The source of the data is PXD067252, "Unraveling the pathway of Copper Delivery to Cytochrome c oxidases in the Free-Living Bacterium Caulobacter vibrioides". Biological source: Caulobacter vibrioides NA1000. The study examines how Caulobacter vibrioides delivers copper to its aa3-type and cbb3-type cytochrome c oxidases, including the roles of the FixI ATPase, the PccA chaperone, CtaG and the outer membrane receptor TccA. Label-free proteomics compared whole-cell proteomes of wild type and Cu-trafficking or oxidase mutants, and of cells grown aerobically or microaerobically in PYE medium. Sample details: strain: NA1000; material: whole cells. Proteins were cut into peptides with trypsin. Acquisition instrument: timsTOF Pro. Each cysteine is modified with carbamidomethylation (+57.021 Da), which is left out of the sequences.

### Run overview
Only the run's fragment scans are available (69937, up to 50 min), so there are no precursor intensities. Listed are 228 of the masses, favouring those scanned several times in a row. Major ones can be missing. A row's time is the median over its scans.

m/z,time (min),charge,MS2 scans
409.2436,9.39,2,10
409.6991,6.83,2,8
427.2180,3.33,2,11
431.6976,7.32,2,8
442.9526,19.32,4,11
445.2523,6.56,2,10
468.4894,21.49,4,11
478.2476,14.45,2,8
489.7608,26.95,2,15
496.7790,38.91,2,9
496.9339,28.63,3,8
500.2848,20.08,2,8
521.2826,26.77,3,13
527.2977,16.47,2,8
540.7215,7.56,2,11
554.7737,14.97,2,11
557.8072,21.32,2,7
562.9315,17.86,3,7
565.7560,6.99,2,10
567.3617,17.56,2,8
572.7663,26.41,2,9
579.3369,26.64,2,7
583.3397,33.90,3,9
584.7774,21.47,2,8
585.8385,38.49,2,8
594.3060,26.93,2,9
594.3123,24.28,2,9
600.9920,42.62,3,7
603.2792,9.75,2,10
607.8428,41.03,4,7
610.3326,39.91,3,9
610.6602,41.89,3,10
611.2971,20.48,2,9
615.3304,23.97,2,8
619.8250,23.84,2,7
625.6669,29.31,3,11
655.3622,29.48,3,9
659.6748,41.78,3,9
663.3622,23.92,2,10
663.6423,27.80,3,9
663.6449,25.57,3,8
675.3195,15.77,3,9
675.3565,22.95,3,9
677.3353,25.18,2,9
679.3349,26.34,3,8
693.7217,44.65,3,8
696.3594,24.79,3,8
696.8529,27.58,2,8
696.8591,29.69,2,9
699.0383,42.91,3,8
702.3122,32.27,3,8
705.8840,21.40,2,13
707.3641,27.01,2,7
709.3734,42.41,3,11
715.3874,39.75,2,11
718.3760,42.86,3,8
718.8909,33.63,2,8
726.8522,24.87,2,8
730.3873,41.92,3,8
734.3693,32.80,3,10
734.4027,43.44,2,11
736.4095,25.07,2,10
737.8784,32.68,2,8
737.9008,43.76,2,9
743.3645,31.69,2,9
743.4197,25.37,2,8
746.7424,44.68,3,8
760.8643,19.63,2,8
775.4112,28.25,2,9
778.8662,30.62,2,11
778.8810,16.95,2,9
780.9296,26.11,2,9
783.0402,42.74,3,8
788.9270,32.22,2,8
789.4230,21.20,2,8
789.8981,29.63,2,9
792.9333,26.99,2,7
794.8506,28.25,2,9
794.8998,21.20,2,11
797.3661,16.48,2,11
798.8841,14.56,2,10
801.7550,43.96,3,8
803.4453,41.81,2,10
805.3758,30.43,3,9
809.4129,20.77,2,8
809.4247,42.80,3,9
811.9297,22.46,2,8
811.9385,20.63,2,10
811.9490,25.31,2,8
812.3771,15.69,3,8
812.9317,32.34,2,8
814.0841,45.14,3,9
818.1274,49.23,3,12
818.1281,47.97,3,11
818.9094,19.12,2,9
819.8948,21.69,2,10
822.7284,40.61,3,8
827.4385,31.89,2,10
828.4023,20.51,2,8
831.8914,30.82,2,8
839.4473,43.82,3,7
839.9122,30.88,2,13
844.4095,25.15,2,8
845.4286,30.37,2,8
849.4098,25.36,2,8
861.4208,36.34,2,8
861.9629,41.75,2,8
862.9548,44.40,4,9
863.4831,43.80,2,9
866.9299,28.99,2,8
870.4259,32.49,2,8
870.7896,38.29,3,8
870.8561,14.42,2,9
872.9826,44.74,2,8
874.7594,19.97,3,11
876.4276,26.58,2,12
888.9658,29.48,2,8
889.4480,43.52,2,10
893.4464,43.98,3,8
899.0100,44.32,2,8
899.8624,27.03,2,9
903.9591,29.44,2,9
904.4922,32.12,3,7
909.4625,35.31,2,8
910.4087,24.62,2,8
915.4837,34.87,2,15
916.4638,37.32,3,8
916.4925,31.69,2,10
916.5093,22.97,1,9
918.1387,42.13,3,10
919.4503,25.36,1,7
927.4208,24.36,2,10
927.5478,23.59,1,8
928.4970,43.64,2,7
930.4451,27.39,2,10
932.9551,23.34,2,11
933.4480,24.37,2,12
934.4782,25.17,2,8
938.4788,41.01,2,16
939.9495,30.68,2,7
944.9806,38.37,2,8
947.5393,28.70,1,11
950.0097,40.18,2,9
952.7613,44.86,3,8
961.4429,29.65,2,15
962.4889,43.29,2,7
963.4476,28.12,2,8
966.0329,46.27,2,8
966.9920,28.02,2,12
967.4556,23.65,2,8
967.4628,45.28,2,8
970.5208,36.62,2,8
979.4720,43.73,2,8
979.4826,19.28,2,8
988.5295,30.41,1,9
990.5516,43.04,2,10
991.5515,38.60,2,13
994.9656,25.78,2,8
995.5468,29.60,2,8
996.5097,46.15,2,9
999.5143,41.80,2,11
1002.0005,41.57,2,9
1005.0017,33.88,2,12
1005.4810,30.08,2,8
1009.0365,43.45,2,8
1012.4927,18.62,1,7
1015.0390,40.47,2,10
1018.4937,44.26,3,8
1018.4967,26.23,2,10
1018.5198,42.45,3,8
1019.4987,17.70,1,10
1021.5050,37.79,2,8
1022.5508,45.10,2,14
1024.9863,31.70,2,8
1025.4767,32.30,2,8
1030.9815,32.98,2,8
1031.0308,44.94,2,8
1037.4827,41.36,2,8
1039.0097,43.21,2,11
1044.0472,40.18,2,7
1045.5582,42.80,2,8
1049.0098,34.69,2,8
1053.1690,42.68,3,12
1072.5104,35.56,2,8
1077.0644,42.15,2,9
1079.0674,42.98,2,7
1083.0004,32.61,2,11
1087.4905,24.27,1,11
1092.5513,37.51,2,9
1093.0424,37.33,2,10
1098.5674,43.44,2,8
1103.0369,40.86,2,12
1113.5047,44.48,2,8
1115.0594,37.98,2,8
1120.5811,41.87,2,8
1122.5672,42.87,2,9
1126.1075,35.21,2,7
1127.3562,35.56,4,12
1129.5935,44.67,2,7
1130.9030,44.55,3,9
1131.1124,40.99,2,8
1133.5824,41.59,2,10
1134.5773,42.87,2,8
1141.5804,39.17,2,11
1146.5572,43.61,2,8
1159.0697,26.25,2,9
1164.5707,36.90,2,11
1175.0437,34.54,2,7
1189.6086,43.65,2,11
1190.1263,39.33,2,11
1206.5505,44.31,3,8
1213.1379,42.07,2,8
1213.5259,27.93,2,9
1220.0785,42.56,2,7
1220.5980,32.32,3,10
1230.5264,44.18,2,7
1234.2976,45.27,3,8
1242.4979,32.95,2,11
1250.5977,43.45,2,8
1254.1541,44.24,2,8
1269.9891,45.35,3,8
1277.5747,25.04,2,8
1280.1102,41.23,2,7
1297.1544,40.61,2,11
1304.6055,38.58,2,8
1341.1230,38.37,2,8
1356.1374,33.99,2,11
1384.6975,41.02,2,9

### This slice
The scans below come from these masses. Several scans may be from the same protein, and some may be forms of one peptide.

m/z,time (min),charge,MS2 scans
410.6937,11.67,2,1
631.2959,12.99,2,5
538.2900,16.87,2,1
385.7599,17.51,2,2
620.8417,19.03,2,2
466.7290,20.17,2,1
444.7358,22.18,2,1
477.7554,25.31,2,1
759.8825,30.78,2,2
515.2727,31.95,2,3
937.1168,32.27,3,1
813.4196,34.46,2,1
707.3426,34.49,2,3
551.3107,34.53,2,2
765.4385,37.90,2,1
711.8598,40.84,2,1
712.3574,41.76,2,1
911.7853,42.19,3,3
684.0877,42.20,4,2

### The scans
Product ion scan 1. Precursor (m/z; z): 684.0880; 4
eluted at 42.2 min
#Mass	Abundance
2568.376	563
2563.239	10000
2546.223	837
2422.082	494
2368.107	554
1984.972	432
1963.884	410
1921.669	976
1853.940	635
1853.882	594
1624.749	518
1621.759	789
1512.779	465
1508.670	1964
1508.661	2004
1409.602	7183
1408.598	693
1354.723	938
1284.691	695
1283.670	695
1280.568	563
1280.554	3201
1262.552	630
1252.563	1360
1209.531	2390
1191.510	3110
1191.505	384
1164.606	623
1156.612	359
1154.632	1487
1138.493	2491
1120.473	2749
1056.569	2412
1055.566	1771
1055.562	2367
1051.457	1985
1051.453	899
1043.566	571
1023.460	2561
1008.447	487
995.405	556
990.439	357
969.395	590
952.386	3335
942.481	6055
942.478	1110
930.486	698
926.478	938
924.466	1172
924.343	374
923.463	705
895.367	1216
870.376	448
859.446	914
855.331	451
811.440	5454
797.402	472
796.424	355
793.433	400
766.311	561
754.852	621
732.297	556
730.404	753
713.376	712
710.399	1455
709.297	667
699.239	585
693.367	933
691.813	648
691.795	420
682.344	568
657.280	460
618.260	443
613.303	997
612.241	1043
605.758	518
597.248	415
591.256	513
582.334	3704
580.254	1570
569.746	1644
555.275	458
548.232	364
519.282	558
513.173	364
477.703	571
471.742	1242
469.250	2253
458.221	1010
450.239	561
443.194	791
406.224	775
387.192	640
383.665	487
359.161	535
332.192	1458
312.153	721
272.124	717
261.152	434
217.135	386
Best match: GIPVDMHEGEGVSAAEVIMTQLHAGGK (98%)
Source protein: DNA gyrase subunit B (gyrB, B8GXQ0)
Peak labels: 2563.239 is y25, 942.481 is y9, 811.440 is y8, 582.334 is y6, 469.250 is y5, 1055.566 is y10, 580.254 is int PVDMH, 1154.632 is y11, 332.192 is y4, 710.399 is y7, 471.742 is y9++, 924.466 is y9-H2O, 613.303 is b6, 1354.723 is y13, 693.367 is y7-NH3, 2546.223 is y25-NH3, 443.194 is int PVDM, 406.224 is y8++, 312.153 is int PVD, 272.124 is int AAE, 713.376 is y14++, 1283.670 is y12, 709.297 is int PVDMHE, 519.282 is y10-H2O++, 1512.779 is y15, 261.152 is y3, 793.433 is y8-H2O, 513.173 is int DMHE

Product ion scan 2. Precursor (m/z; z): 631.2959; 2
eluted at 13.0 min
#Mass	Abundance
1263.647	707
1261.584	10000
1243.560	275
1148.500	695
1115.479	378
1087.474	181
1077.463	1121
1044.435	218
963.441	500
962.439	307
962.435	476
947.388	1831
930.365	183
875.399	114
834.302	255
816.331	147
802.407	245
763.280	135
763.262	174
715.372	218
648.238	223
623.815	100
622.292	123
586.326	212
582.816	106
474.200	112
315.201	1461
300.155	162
Best match: LADCSERDPAK (99%)
Source protein: DNA gyrase subunit B (gyrB, B8GXQ0)
Peak labels: 1261.584 is precursor, 947.388 is b8, 315.201 is y3, 1077.463 is y9, 1148.500 is y10, 963.441 is y8 M+1, 962.435 is y8, 1115.479 is b10, 802.407 is y7, 715.372 is y6, 1044.435 is b9, 586.326 is y5, 930.365 is b8-NH3, 300.155 is b3, 622.292 is precursor-H2O++, 474.200 is b8++

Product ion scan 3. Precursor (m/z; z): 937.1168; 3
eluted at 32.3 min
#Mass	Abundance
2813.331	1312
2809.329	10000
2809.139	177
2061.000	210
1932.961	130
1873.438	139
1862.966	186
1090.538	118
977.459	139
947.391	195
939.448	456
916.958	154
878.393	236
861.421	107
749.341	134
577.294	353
Best match: LADCSERDPAKSEIFIVEGDSAGGSAK (60%)
Source protein: DNA gyrase subunit B (gyrB, B8GXQ0), if the peptide is right
Peak labels: 2809.329 is precursor, 577.294 is y7, 878.393 is y10, 2061.000 is b18, 947.391 is b8, 1862.966 is y19, 916.958 is b16++, 977.459 is y11, 749.341 is y9, 1090.538 is y12

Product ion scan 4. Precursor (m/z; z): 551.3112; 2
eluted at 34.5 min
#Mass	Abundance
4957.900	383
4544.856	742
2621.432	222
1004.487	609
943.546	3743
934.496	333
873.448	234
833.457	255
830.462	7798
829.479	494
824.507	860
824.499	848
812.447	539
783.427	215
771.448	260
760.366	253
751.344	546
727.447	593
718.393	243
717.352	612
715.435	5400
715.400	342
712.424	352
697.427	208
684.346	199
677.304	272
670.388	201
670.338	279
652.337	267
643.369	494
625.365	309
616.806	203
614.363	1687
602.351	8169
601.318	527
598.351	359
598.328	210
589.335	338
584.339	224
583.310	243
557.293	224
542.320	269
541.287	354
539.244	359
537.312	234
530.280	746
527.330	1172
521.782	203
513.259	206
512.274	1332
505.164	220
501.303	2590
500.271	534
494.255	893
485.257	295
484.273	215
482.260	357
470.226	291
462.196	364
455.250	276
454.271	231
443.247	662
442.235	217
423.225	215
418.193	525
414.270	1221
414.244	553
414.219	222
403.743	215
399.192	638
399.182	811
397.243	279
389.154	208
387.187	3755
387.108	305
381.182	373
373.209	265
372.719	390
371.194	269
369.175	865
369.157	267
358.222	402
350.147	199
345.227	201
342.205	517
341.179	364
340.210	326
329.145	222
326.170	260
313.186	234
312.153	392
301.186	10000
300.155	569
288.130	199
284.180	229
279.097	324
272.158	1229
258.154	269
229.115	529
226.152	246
Best match: SALDITSLPGK (99%)
Source protein: DNA gyrase subunit B (gyrB, B8GXQ0)
Peak labels: 301.186 is y3, 602.351 is y6, 830.462 is y8, 715.435 is y7, 387.187 is b4, 943.546 is y9, 501.303 is y5, 272.158 is b3, 414.270 is y4, 369.175 is b4-H2O, 443.247 is int LDIT, 300.155 is int ALD, 812.447 is y8-H2O, 500.271 is b5, 601.318 is b6, 342.205 is int LDI, 358.222 is y7++, 482.260 is b5-H2O, 397.243 is y4-NH3, 670.338 is b7-H2O, 583.310 is b6-H2O, 584.339 is y6-H2O, 484.273 is y5-NH3, 783.427 is b8-H2O, 697.427 is y7-H2O

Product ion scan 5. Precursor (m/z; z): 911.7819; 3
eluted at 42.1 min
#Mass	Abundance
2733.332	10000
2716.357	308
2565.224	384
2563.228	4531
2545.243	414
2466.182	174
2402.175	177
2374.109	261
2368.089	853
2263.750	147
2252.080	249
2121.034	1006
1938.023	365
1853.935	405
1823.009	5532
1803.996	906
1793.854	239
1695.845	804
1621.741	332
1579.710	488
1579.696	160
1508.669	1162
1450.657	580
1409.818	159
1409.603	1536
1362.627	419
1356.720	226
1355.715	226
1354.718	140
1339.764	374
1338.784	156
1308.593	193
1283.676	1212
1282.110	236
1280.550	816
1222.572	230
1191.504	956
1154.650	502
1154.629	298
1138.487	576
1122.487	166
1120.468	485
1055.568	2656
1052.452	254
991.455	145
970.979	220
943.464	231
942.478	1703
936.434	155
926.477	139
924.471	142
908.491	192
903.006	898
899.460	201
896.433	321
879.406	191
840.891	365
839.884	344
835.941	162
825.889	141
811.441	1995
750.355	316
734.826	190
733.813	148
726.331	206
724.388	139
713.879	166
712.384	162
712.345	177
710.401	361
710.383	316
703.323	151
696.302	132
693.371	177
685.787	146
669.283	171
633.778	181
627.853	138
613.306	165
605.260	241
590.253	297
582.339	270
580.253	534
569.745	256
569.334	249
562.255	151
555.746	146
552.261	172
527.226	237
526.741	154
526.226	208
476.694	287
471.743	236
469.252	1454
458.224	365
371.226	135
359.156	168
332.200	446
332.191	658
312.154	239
The same neutral mass as scan 1, in a different charge state and at about the same time. Shared peaks include that scan's y8, y9, y9++, y10, y11, y12, y13 and y25.
Best match: GIPVDMHEGEGVSAAEVIMTQLHAGGK (98%)
Source protein: DNA gyrase subunit B (gyrB, B8GXQ0)
Peak labels: 2733.332 is precursor, 2563.228 is y25, 1055.568 is y10, 811.441 is y8, 942.478 is y9, 469.252 is y5, 1283.676 is y12, 2121.034 is y21, 332.191 is y4, 1450.657 is b15, 580.253 is int PVDMH, 1579.710 is b16, 2545.243 is y25-H2O, 710.401 is y7, 839.884 is b17++, 896.433 is b18++, 750.355 is b7, 1154.629 is y11, 582.339 is y6, 2252.080 is y22, 312.154 is int PVD, 471.743 is y9++, 1282.110 is y25++, 1355.715 is y13 M+1, 1356.720 is y13 M+2, 899.460 is y18++, 1308.593 is b13, 879.406 is b8, 693.371 is y7-NH3, 2402.175 is b23, 2466.182 is y24, 359.156 is int SAAE, 1122.487 is b11, 613.306 is b6, 936.434 is b9, 924.471 is y9-H2O, 1354.718 is y13

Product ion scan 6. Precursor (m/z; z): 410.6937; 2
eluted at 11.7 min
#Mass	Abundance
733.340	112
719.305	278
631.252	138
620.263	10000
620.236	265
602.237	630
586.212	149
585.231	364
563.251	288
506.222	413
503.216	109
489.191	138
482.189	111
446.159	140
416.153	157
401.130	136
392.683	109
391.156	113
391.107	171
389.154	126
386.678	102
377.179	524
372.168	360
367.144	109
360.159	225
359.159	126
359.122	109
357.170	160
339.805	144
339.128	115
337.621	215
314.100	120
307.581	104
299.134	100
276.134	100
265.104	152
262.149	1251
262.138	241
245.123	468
Best match: SLGGEDSR (99%)
Source protein: DNA gyrase subunit B (gyrB, B8GXQ0)
Peak labels: 620.263 is y6, 262.149 is y2, 377.179 is y3, 245.123 is y2-NH3, 506.222 is y4, 563.251 is y5, 489.191 is y4-NH3, 733.340 is y7, 359.122 is int GGED

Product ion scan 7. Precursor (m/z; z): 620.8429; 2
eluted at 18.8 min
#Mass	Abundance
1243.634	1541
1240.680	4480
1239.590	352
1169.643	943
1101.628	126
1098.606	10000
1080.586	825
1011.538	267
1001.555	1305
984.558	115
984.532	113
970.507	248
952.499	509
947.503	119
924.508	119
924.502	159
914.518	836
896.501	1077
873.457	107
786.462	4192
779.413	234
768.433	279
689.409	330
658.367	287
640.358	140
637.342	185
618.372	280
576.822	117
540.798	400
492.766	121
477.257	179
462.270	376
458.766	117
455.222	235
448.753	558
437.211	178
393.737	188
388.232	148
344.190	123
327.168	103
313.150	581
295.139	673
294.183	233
Best match: AAPSQPARPAFK (99%)
Source protein: GcrA cell cycle regulator (CC_2245, Q9A650)
Peak labels: 1098.606 is y10, 1240.680 is precursor, 786.462 is y7, 1001.555 is y9, 1169.643 is y11, 914.518 is y8, 1080.586 is y10-H2O, 295.139 is int PSQ-H2O, 313.150 is int PSQ, 540.798 is y10-H2O++, 462.270 is y4, 689.409 is y6, 618.372 is y5, 455.222 is b5, 779.413 is b8, 294.183 is y2, 393.737 is y7++, 637.342 is int PSQPAR, 437.211 is b5-H2O, 640.358 is int PARPAF, 492.766 is y9-NH3++, 947.503 is b10, 576.822 is y11-NH3++, 984.532 is y9-NH3, 327.168 is b4

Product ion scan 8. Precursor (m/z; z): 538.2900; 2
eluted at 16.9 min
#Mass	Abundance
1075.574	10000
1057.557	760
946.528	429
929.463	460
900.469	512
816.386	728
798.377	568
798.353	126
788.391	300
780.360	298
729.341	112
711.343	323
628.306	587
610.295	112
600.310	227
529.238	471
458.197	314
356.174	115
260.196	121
Best match: ERGDAVTSLK (99%)
Source protein: DNA gyrase subunit B (gyrB, B8GXQ0)
Peak labels: 1075.574 is precursor, 816.386 is b8, 628.306 is b6, 798.377 is b8-H2O, 529.238 is b5, 929.463 is b9, 946.528 is y9, 711.343 is b7-H2O, 458.197 is b4, 788.391 is a8, 600.310 is a6, 260.196 is y2, 356.174 is b7-H2O++, 610.295 is b6-H2O, 729.341 is b7

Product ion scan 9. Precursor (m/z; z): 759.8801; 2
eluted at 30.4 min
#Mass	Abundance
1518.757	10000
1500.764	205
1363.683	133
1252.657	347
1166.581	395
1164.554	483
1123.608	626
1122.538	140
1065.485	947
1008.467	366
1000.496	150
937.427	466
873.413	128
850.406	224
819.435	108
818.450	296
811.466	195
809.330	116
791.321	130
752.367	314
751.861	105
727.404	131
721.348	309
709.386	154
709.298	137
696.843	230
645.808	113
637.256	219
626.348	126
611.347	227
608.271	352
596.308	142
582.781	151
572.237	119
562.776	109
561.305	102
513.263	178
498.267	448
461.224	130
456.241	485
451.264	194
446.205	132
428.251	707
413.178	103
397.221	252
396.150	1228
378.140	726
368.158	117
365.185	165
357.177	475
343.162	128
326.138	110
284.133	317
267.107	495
Best match: HEEPGSATVLTLGAH (99%)
Source protein: GcrA cell cycle regulator (CC_2245, Q9A650)
Peak labels: 1518.757 is precursor, 396.150 is b3, 378.140 is b3-H2O, 1123.608 is y12, 267.107 is b2, 498.267 is y5, 1252.657 is y13, 284.133 is y3, 397.221 is y4, 611.347 is y6, 637.256 is b6, 811.466 is y8, 513.263 is int PGSATV, 1122.538 is b11, 1363.683 is b14, 791.321 is b8-H2O, 368.158 is a3, 809.330 is b8

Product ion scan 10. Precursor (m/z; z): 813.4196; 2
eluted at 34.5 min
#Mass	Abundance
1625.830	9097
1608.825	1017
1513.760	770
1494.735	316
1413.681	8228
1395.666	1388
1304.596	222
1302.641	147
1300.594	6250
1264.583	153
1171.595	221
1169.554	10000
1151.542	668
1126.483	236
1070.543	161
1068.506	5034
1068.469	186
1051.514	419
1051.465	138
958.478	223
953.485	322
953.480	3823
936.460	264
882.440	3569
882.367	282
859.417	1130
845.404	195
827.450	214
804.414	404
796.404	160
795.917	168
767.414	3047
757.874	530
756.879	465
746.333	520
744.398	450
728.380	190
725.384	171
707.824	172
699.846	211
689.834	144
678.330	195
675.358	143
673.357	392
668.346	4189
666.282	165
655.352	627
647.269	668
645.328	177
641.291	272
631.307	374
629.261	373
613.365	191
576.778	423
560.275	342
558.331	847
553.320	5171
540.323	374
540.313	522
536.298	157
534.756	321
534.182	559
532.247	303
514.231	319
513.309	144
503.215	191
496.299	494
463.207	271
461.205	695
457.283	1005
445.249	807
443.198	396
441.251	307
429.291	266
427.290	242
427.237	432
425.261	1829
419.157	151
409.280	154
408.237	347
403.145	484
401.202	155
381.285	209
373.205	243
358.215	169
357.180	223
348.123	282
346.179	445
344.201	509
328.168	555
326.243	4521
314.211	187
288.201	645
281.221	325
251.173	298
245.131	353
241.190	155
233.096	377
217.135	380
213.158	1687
Best match: IVLMTDADVDGAHIR (99%)
Source protein: DNA gyrase subunit B (gyrB, B8GXQ0)
Peak labels: 1169.554 is y11, 1625.830 is precursor, 1413.681 is y13, 1300.594 is y12, 553.320 is y5, 1068.506 is y10, 326.243 is b3, 668.346 is y6, 953.480 is y9, 882.440 is y8, 767.414 is y7, 425.261 is y3, 213.158 is b2, 1395.666 is y13-H2O, 859.417 is b8, 457.283 is b4, 558.331 is b5, 445.249 is int VLMT, 461.205 is int LMTD, 1151.542 is y11-H2O, 288.201 is y2, 655.352 is b6-H2O, 328.168 is int LMT-H2O, 344.201 is int VLM, 496.299 is y4, 403.145 is int TDAD, 756.879 is y14++, 744.398 is b7, 346.179 is int LMT, 804.414 is precursor-H2O++, 673.357 is b6, 217.135 is int LM-CO, 233.096 is int MT, 540.323 is b5-H2O, 245.131 is int LM, 408.237 is y3-NH3, 534.756 is y10++, 1494.735 is y14-H2O, 348.123 is int MTD, 429.291 is a4, 536.298 is y5-NH3, 419.157 is int MTDA

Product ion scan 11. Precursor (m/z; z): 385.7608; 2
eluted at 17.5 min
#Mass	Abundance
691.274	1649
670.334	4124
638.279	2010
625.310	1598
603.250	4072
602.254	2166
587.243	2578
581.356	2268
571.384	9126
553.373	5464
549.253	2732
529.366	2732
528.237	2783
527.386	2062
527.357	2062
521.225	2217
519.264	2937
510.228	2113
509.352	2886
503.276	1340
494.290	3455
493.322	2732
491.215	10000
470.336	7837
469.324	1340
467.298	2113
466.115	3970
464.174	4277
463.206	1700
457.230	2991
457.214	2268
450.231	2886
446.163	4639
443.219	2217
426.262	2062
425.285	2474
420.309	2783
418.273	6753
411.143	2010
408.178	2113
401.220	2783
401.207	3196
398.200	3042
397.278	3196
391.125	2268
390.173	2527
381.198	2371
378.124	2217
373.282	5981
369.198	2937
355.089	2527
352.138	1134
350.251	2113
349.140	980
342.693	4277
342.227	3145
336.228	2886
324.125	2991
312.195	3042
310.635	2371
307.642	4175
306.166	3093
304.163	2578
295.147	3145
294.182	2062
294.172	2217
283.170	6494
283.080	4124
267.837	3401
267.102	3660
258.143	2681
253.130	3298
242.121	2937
Best match: AKTPLLK (90%)
Source protein: DNA gyrase subunit B (gyrB, B8GXQ0)
Peak labels: 571.384 is y5, 470.336 is y4, 373.282 is y3, 553.373 is y5-H2O, 494.290 is b5-NH3, 493.322 is b5-H2O

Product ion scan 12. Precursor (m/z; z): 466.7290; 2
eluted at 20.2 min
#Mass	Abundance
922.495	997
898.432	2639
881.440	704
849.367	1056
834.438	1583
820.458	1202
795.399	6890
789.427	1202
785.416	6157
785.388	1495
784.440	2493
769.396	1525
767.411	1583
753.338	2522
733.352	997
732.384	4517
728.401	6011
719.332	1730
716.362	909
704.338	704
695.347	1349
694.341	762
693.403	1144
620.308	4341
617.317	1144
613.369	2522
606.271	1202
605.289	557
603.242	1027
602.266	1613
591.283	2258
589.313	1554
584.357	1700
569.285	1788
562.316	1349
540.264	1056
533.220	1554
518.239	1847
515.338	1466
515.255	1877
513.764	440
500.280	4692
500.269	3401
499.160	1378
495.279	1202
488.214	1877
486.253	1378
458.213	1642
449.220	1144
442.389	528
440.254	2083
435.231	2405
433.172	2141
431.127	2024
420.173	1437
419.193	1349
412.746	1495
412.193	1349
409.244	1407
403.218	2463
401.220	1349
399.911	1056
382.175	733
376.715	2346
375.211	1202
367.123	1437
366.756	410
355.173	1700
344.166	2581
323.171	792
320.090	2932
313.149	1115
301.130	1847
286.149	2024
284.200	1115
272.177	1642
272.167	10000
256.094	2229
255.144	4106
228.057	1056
Best match: M[+15.9949]GDLVEPR (99%)
Source protein: DNA gyrase subunit B (gyrB, B8GXQ0)
Peak labels: 272.167 is y2, 785.416 is y7, 728.401 is y6, 500.280 is y4, 255.144 is y2-NH3, 320.090 is b3, 613.369 is y5, 256.094 is b3-CH4SO, 433.172 is b4, 458.213 is precursor-NH3++, 767.411 is y7-H2O, 401.220 is y3, 694.341 is b7-CH4SO

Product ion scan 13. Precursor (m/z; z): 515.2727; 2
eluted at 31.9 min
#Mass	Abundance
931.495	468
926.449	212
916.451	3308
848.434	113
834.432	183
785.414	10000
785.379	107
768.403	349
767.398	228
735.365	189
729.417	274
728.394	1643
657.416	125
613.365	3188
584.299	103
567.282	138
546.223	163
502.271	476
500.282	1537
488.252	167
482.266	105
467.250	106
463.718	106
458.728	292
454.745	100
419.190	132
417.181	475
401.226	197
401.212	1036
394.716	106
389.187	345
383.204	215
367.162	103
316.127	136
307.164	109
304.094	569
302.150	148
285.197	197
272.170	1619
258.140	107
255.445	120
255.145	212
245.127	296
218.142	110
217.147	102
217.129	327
Compared with scan 12, this peptide measures about 97.09 Da heavier. Recurring here: scan 12's y2, y3, y4, y5, y6 and y7. Shifted by that mass: that scan's b3 to 417.181 (b4 here).
Best match: LMGDLVEPR (99%)
Source protein: DNA gyrase subunit B (gyrB, B8GXQ0)
Peak labels: 785.414 is y7, 916.451 is y8, 613.365 is y5, 728.394 is y6, 272.170 is y2, 500.282 is y4, 401.212 is y3, 304.094 is int MGD, 417.181 is b4, 458.728 is y8++, 767.398 is y7-H2O, 383.204 is y3-H2O, 255.145 is y2-NH3, 302.150 is b3, 482.266 is y4-H2O

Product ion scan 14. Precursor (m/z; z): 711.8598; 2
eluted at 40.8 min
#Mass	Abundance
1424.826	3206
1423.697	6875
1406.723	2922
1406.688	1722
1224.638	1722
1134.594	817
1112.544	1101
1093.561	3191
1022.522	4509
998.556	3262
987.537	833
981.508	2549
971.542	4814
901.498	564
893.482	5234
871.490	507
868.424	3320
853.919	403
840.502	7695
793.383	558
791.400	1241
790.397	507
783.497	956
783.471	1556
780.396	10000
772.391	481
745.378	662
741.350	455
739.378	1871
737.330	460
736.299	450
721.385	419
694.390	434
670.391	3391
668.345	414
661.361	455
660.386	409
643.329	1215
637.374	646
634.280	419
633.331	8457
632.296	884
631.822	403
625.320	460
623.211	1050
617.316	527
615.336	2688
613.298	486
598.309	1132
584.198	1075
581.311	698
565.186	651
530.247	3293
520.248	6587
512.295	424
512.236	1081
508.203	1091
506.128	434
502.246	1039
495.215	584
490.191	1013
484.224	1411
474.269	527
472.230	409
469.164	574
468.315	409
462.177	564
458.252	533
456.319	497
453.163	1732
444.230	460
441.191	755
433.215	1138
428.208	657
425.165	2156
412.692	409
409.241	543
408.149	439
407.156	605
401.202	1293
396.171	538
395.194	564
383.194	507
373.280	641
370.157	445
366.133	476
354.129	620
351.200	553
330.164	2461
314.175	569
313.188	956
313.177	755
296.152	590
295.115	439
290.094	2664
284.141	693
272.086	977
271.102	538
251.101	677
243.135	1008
Best match: SELAELFLSSNGR (90%)
Source protein: Conserved hypothetical membrane protein (CCNA_02260, A0A0H3C9Y9)
Peak labels: 780.396 is y7, 633.331 is y6, 520.248 is y5, 893.482 is y8, 1022.522 is y9, 530.247 is b5, 1093.561 is y10, 615.336 is a6, 330.164 is b3, 401.202 is b4, 643.329 is b6, 433.215 is y4, 512.236 is b5-H2O, 502.246 is a5, 383.194 is b4-H2O, 790.397 is b7, 772.391 is b7-H2O, 625.320 is b6-H2O, 668.345 is y12++

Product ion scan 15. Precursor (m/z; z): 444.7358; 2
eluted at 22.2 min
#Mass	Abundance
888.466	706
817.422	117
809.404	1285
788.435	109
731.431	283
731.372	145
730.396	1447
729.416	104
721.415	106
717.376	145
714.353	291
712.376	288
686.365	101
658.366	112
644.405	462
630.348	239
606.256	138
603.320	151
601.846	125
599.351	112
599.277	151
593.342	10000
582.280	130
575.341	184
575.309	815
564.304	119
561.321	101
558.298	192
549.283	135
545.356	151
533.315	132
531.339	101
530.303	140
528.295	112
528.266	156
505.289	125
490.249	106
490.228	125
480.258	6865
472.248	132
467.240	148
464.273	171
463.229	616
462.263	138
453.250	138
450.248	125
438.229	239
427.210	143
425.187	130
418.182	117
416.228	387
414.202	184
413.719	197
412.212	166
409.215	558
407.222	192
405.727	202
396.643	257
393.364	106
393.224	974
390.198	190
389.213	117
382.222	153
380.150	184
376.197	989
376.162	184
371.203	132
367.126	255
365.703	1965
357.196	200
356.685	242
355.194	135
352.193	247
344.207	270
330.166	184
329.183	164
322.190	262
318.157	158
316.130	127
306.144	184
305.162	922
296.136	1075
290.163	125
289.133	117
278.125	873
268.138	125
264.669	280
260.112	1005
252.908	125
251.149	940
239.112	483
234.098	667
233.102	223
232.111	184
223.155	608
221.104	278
Best match: GTHLSAFR (99%)
Source protein: DNA gyrase subunit B (gyrB, B8GXQ0)
Peak labels: 593.342 is y5, 480.258 is y4, 365.703 is y6++, 730.396 is y6, 296.136 is b3, 376.197 is y3-NH3, 393.224 is y3, 251.149 is int HL, 305.162 is y2-NH3, 278.125 is b3-H2O, 888.466 is precursor, 463.229 is y4-NH3, 223.155 is int HL-CO, 409.215 is b4, 239.112 is int TH, 416.228 is y7++, 714.353 is b7, 221.104 is int TH-H2O, 322.190 is y2, 357.196 is y6-NH3++, 407.222 is y7-H2O++, 306.144 is int SAF, 549.283 is b6-H2O, 268.138 is a3, 686.365 is a7

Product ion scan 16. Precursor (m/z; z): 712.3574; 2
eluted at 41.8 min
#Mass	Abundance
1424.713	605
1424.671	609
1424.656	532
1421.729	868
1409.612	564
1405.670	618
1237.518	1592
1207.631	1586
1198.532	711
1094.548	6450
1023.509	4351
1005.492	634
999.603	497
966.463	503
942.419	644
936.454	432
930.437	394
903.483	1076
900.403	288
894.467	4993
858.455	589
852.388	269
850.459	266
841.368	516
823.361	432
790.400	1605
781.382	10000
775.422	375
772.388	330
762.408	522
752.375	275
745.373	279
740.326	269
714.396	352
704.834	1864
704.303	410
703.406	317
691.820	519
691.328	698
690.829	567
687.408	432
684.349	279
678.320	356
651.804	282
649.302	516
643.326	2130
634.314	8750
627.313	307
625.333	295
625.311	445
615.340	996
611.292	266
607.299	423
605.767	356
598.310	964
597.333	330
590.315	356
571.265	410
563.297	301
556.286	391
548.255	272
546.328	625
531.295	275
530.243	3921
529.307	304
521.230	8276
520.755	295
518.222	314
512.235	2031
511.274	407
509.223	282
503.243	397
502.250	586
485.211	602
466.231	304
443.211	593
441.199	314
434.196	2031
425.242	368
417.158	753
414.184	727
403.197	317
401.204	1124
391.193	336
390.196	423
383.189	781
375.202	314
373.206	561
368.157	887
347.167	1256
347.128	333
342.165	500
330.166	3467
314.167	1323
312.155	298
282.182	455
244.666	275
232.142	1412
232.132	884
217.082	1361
Compared with scan 14, this peptide measures about 1.00 Da heavier. The peaks in common include scan 14's b3, b4, b5, b6 and b7. Moved by the same mass: scan 14's y5 to 521.230, y6 to 634.314, y7 to 781.382, y8 to 894.467, y9 to 1023.509.
Best match: SELAELFLSSN[+0.9840]GR (99%)
Source protein: Conserved hypothetical membrane protein (CCNA_02260, A0A0H3C9Y9)
Peak labels: 781.382 is y7, 634.314 is y6, 521.230 is y5, 1094.548 is y10, 894.467 is y8, 1023.509 is y9, 530.243 is b5, 330.166 is b3, 643.326 is b6, 434.196 is y4, 512.235 is b5-H2O, 790.400 is b7, 1207.631 is y11, 232.142 is y2, 217.082 is b2, 347.167 is y3, 401.204 is b4, 903.483 is b8, 383.189 is b4-H2O, 1005.492 is y9-H2O, 443.211 is int ELAE, 502.250 is a5, 373.206 is a4, 762.408 is a7, 391.193 is y7++, 772.388 is b7-H2O, 312.155 is b3-H2O

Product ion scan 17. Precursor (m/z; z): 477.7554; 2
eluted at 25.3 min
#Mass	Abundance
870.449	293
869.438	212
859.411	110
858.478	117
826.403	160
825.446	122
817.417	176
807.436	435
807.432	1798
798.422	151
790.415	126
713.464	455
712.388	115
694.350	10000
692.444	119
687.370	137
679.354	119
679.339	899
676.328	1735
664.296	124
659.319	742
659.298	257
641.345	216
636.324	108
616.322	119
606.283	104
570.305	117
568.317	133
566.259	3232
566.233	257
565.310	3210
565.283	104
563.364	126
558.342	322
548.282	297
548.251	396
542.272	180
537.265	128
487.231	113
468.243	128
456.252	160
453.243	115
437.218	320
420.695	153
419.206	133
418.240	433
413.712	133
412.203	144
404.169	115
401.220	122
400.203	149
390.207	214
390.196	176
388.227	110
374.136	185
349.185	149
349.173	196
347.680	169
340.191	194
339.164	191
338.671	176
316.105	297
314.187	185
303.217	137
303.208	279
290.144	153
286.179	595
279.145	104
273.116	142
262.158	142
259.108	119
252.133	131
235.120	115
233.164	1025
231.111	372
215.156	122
Best match: FIEFDRK (95%)
Source protein: DNA gyrase subunit B (gyrB, B8GXQ0)
Peak labels: 694.350 is y5, 565.310 is y4, 233.164 is a2, 807.436 is y6, 418.240 is y3, 548.251 is int EFDR, 548.282 is y4-NH3, 390.207 is b3, 339.164 is y5-NH3++, 338.671 is y5-H2O++, 347.680 is y5++, 303.217 is y2, 419.206 is int FDR, 537.265 is b4, 790.415 is y6-NH3, 401.220 is y3-NH3

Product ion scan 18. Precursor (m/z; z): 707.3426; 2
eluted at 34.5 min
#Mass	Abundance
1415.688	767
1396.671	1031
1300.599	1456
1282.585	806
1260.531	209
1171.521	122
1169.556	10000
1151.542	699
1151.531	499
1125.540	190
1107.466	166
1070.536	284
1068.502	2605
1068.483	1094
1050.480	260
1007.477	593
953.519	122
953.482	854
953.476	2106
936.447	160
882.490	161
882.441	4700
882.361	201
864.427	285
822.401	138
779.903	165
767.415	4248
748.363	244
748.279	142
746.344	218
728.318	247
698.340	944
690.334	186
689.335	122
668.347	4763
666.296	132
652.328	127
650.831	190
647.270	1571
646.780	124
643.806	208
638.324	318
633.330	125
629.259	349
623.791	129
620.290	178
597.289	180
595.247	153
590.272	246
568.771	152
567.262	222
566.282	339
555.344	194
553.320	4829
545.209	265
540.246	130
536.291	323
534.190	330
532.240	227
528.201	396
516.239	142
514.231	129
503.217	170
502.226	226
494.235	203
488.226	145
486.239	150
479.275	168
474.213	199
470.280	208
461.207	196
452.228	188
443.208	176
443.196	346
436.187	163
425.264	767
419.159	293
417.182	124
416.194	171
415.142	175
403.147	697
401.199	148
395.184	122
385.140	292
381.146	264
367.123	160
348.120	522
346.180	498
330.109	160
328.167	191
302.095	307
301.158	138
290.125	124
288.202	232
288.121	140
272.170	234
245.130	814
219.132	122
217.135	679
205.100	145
Relative to scan 10, this peptide measures about 212.15 Da lighter. Recurring here: that scan's y5, y6, y7, y8, y9, y10, y11 and y12. Moved by the same mass: scan 10's b4 to 245.130 (b2 here), b5 to 346.180 (b3 here), b6 to 461.207 (b4 here), b7 to 532.240 (b5 here), b8 to 647.270 (b6 here).
Best match: LMTDADVDGAHIR (99%)
Source protein: DNA gyrase subunit B (gyrB, B8GXQ0)
Peak labels: 1169.556 is y11, 553.320 is y5, 668.347 is y6, 882.441 is y8, 767.415 is y7, 1068.502 is y10, 647.270 is b6, 1300.599 is y12, 698.340 is precursor-H2O++, 953.482 is y9, 245.130 is b2, 1282.585 is y12-H2O, 425.264 is y3, 1151.542 is y11-H2O, 403.147 is int TDAD, 217.135 is a2, 348.120 is int MTD, 346.180 is b3, 629.259 is b6-H2O, 443.196 is b4-H2O, 536.291 is y5-NH3, 302.095 is int DAD, 419.159 is int MTDA, 864.427 is y8-H2O, 1050.480 is y10-H2O, 728.318 is b7-H2O, 288.202 is y2, 532.240 is b5, 746.344 is b7, 461.207 is b4, 328.167 is b3-H2O, 620.290 is b12++, 479.275 is y4-NH3, 936.447 is y9-NH3, 288.121 is int TDA, 514.231 is b5-H2O

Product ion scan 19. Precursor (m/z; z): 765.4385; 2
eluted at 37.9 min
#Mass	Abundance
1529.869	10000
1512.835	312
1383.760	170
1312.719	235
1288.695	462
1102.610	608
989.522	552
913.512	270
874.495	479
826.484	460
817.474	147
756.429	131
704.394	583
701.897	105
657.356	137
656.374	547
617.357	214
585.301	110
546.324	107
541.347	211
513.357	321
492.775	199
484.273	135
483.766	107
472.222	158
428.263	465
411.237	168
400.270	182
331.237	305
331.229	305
Best match: KLWLDGLSASQIAK (99%)
Source protein: GcrA cell cycle regulator (CC_2245, Q9A650)
Peak labels: 1529.869 is precursor, 1102.610 is y11, 704.394 is y7, 989.522 is y10, 656.374 is b5, 874.495 is y9, 428.263 is b3, 1288.695 is y12, 826.484 is b7, 331.237 is y3, 913.512 is b8, 1312.719 is b12, 617.357 is y6, 541.347 is b4, 492.775 is b9++, 400.270 is a3, 1383.760 is b13, 411.237 is b3-NH3, 817.474 is y8, 756.429 is precursor-H2O++, 483.766 is b9-H2O++, 546.324 is y5

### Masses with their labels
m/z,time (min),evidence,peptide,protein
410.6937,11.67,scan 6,SLGGEDSR,gyrB
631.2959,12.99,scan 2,LADCSERDPAK,gyrB
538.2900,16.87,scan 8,ERGDAVTSLK,gyrB
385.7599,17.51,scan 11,AKTPLLK,gyrB
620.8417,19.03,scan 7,AAPSQPARPAFK,GcrA cell cycle regulator (Q9A650)
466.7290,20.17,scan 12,M[+15.9949]GDLVEPR,gyrB
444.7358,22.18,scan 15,GTHLSAFR,gyrB
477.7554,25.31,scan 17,FIEFDRK,gyrB
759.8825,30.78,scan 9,HEEPGSATVLTLGAH,GcrA cell cycle regulator (Q9A650)
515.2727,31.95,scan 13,LMGDLVEPR,gyrB
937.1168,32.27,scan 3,LADCSERDPAKSEIFIVEGDSAGGSAK (uncertain),"gyrB, if the peptide is right"
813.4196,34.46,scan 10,IVLMTDADVDGAHIR,gyrB
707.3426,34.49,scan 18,LMTDADVDGAHIR,gyrB
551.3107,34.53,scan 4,SALDITSLPGK,gyrB
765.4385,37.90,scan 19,KLWLDGLSASQIAK,GcrA cell cycle regulator (Q9A650)
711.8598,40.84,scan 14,SELAELFLSSNGR,Conserved hypothetical membrane protein (A0A0H3C9Y9)
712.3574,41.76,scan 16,SELAELFLSSN[+0.9840]GR,Conserved hypothetical membrane protein (A0A0H3C9Y9)
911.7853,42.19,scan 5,GIPVDMHEGEGVSAAEVIMTQLHAGGK,gyrB
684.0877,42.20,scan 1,GIPVDMHEGEGVSAAEVIMTQLHAGGK,gyrB

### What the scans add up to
- Scans 1, 2, 4, 5, 6, 8, 10, 11, 12, 13, 15, 17 and 18: 12 peptides of DNA gyrase subunit B (gyrB, B8GXQ0). These scans cover residues 82-108, 151-160, 194-200, 249-255, 296-303, 326-333, 413-434, 510-524 and 782-790 of its 805 residues. Scan 3 may belong here too.
- Scans 7, 9 and 19: 3 peptides of GcrA cell cycle regulator (CC_2245, Q9A650). These scans cover residues 30-43, 66-77 and 119-133 of its 190 residues.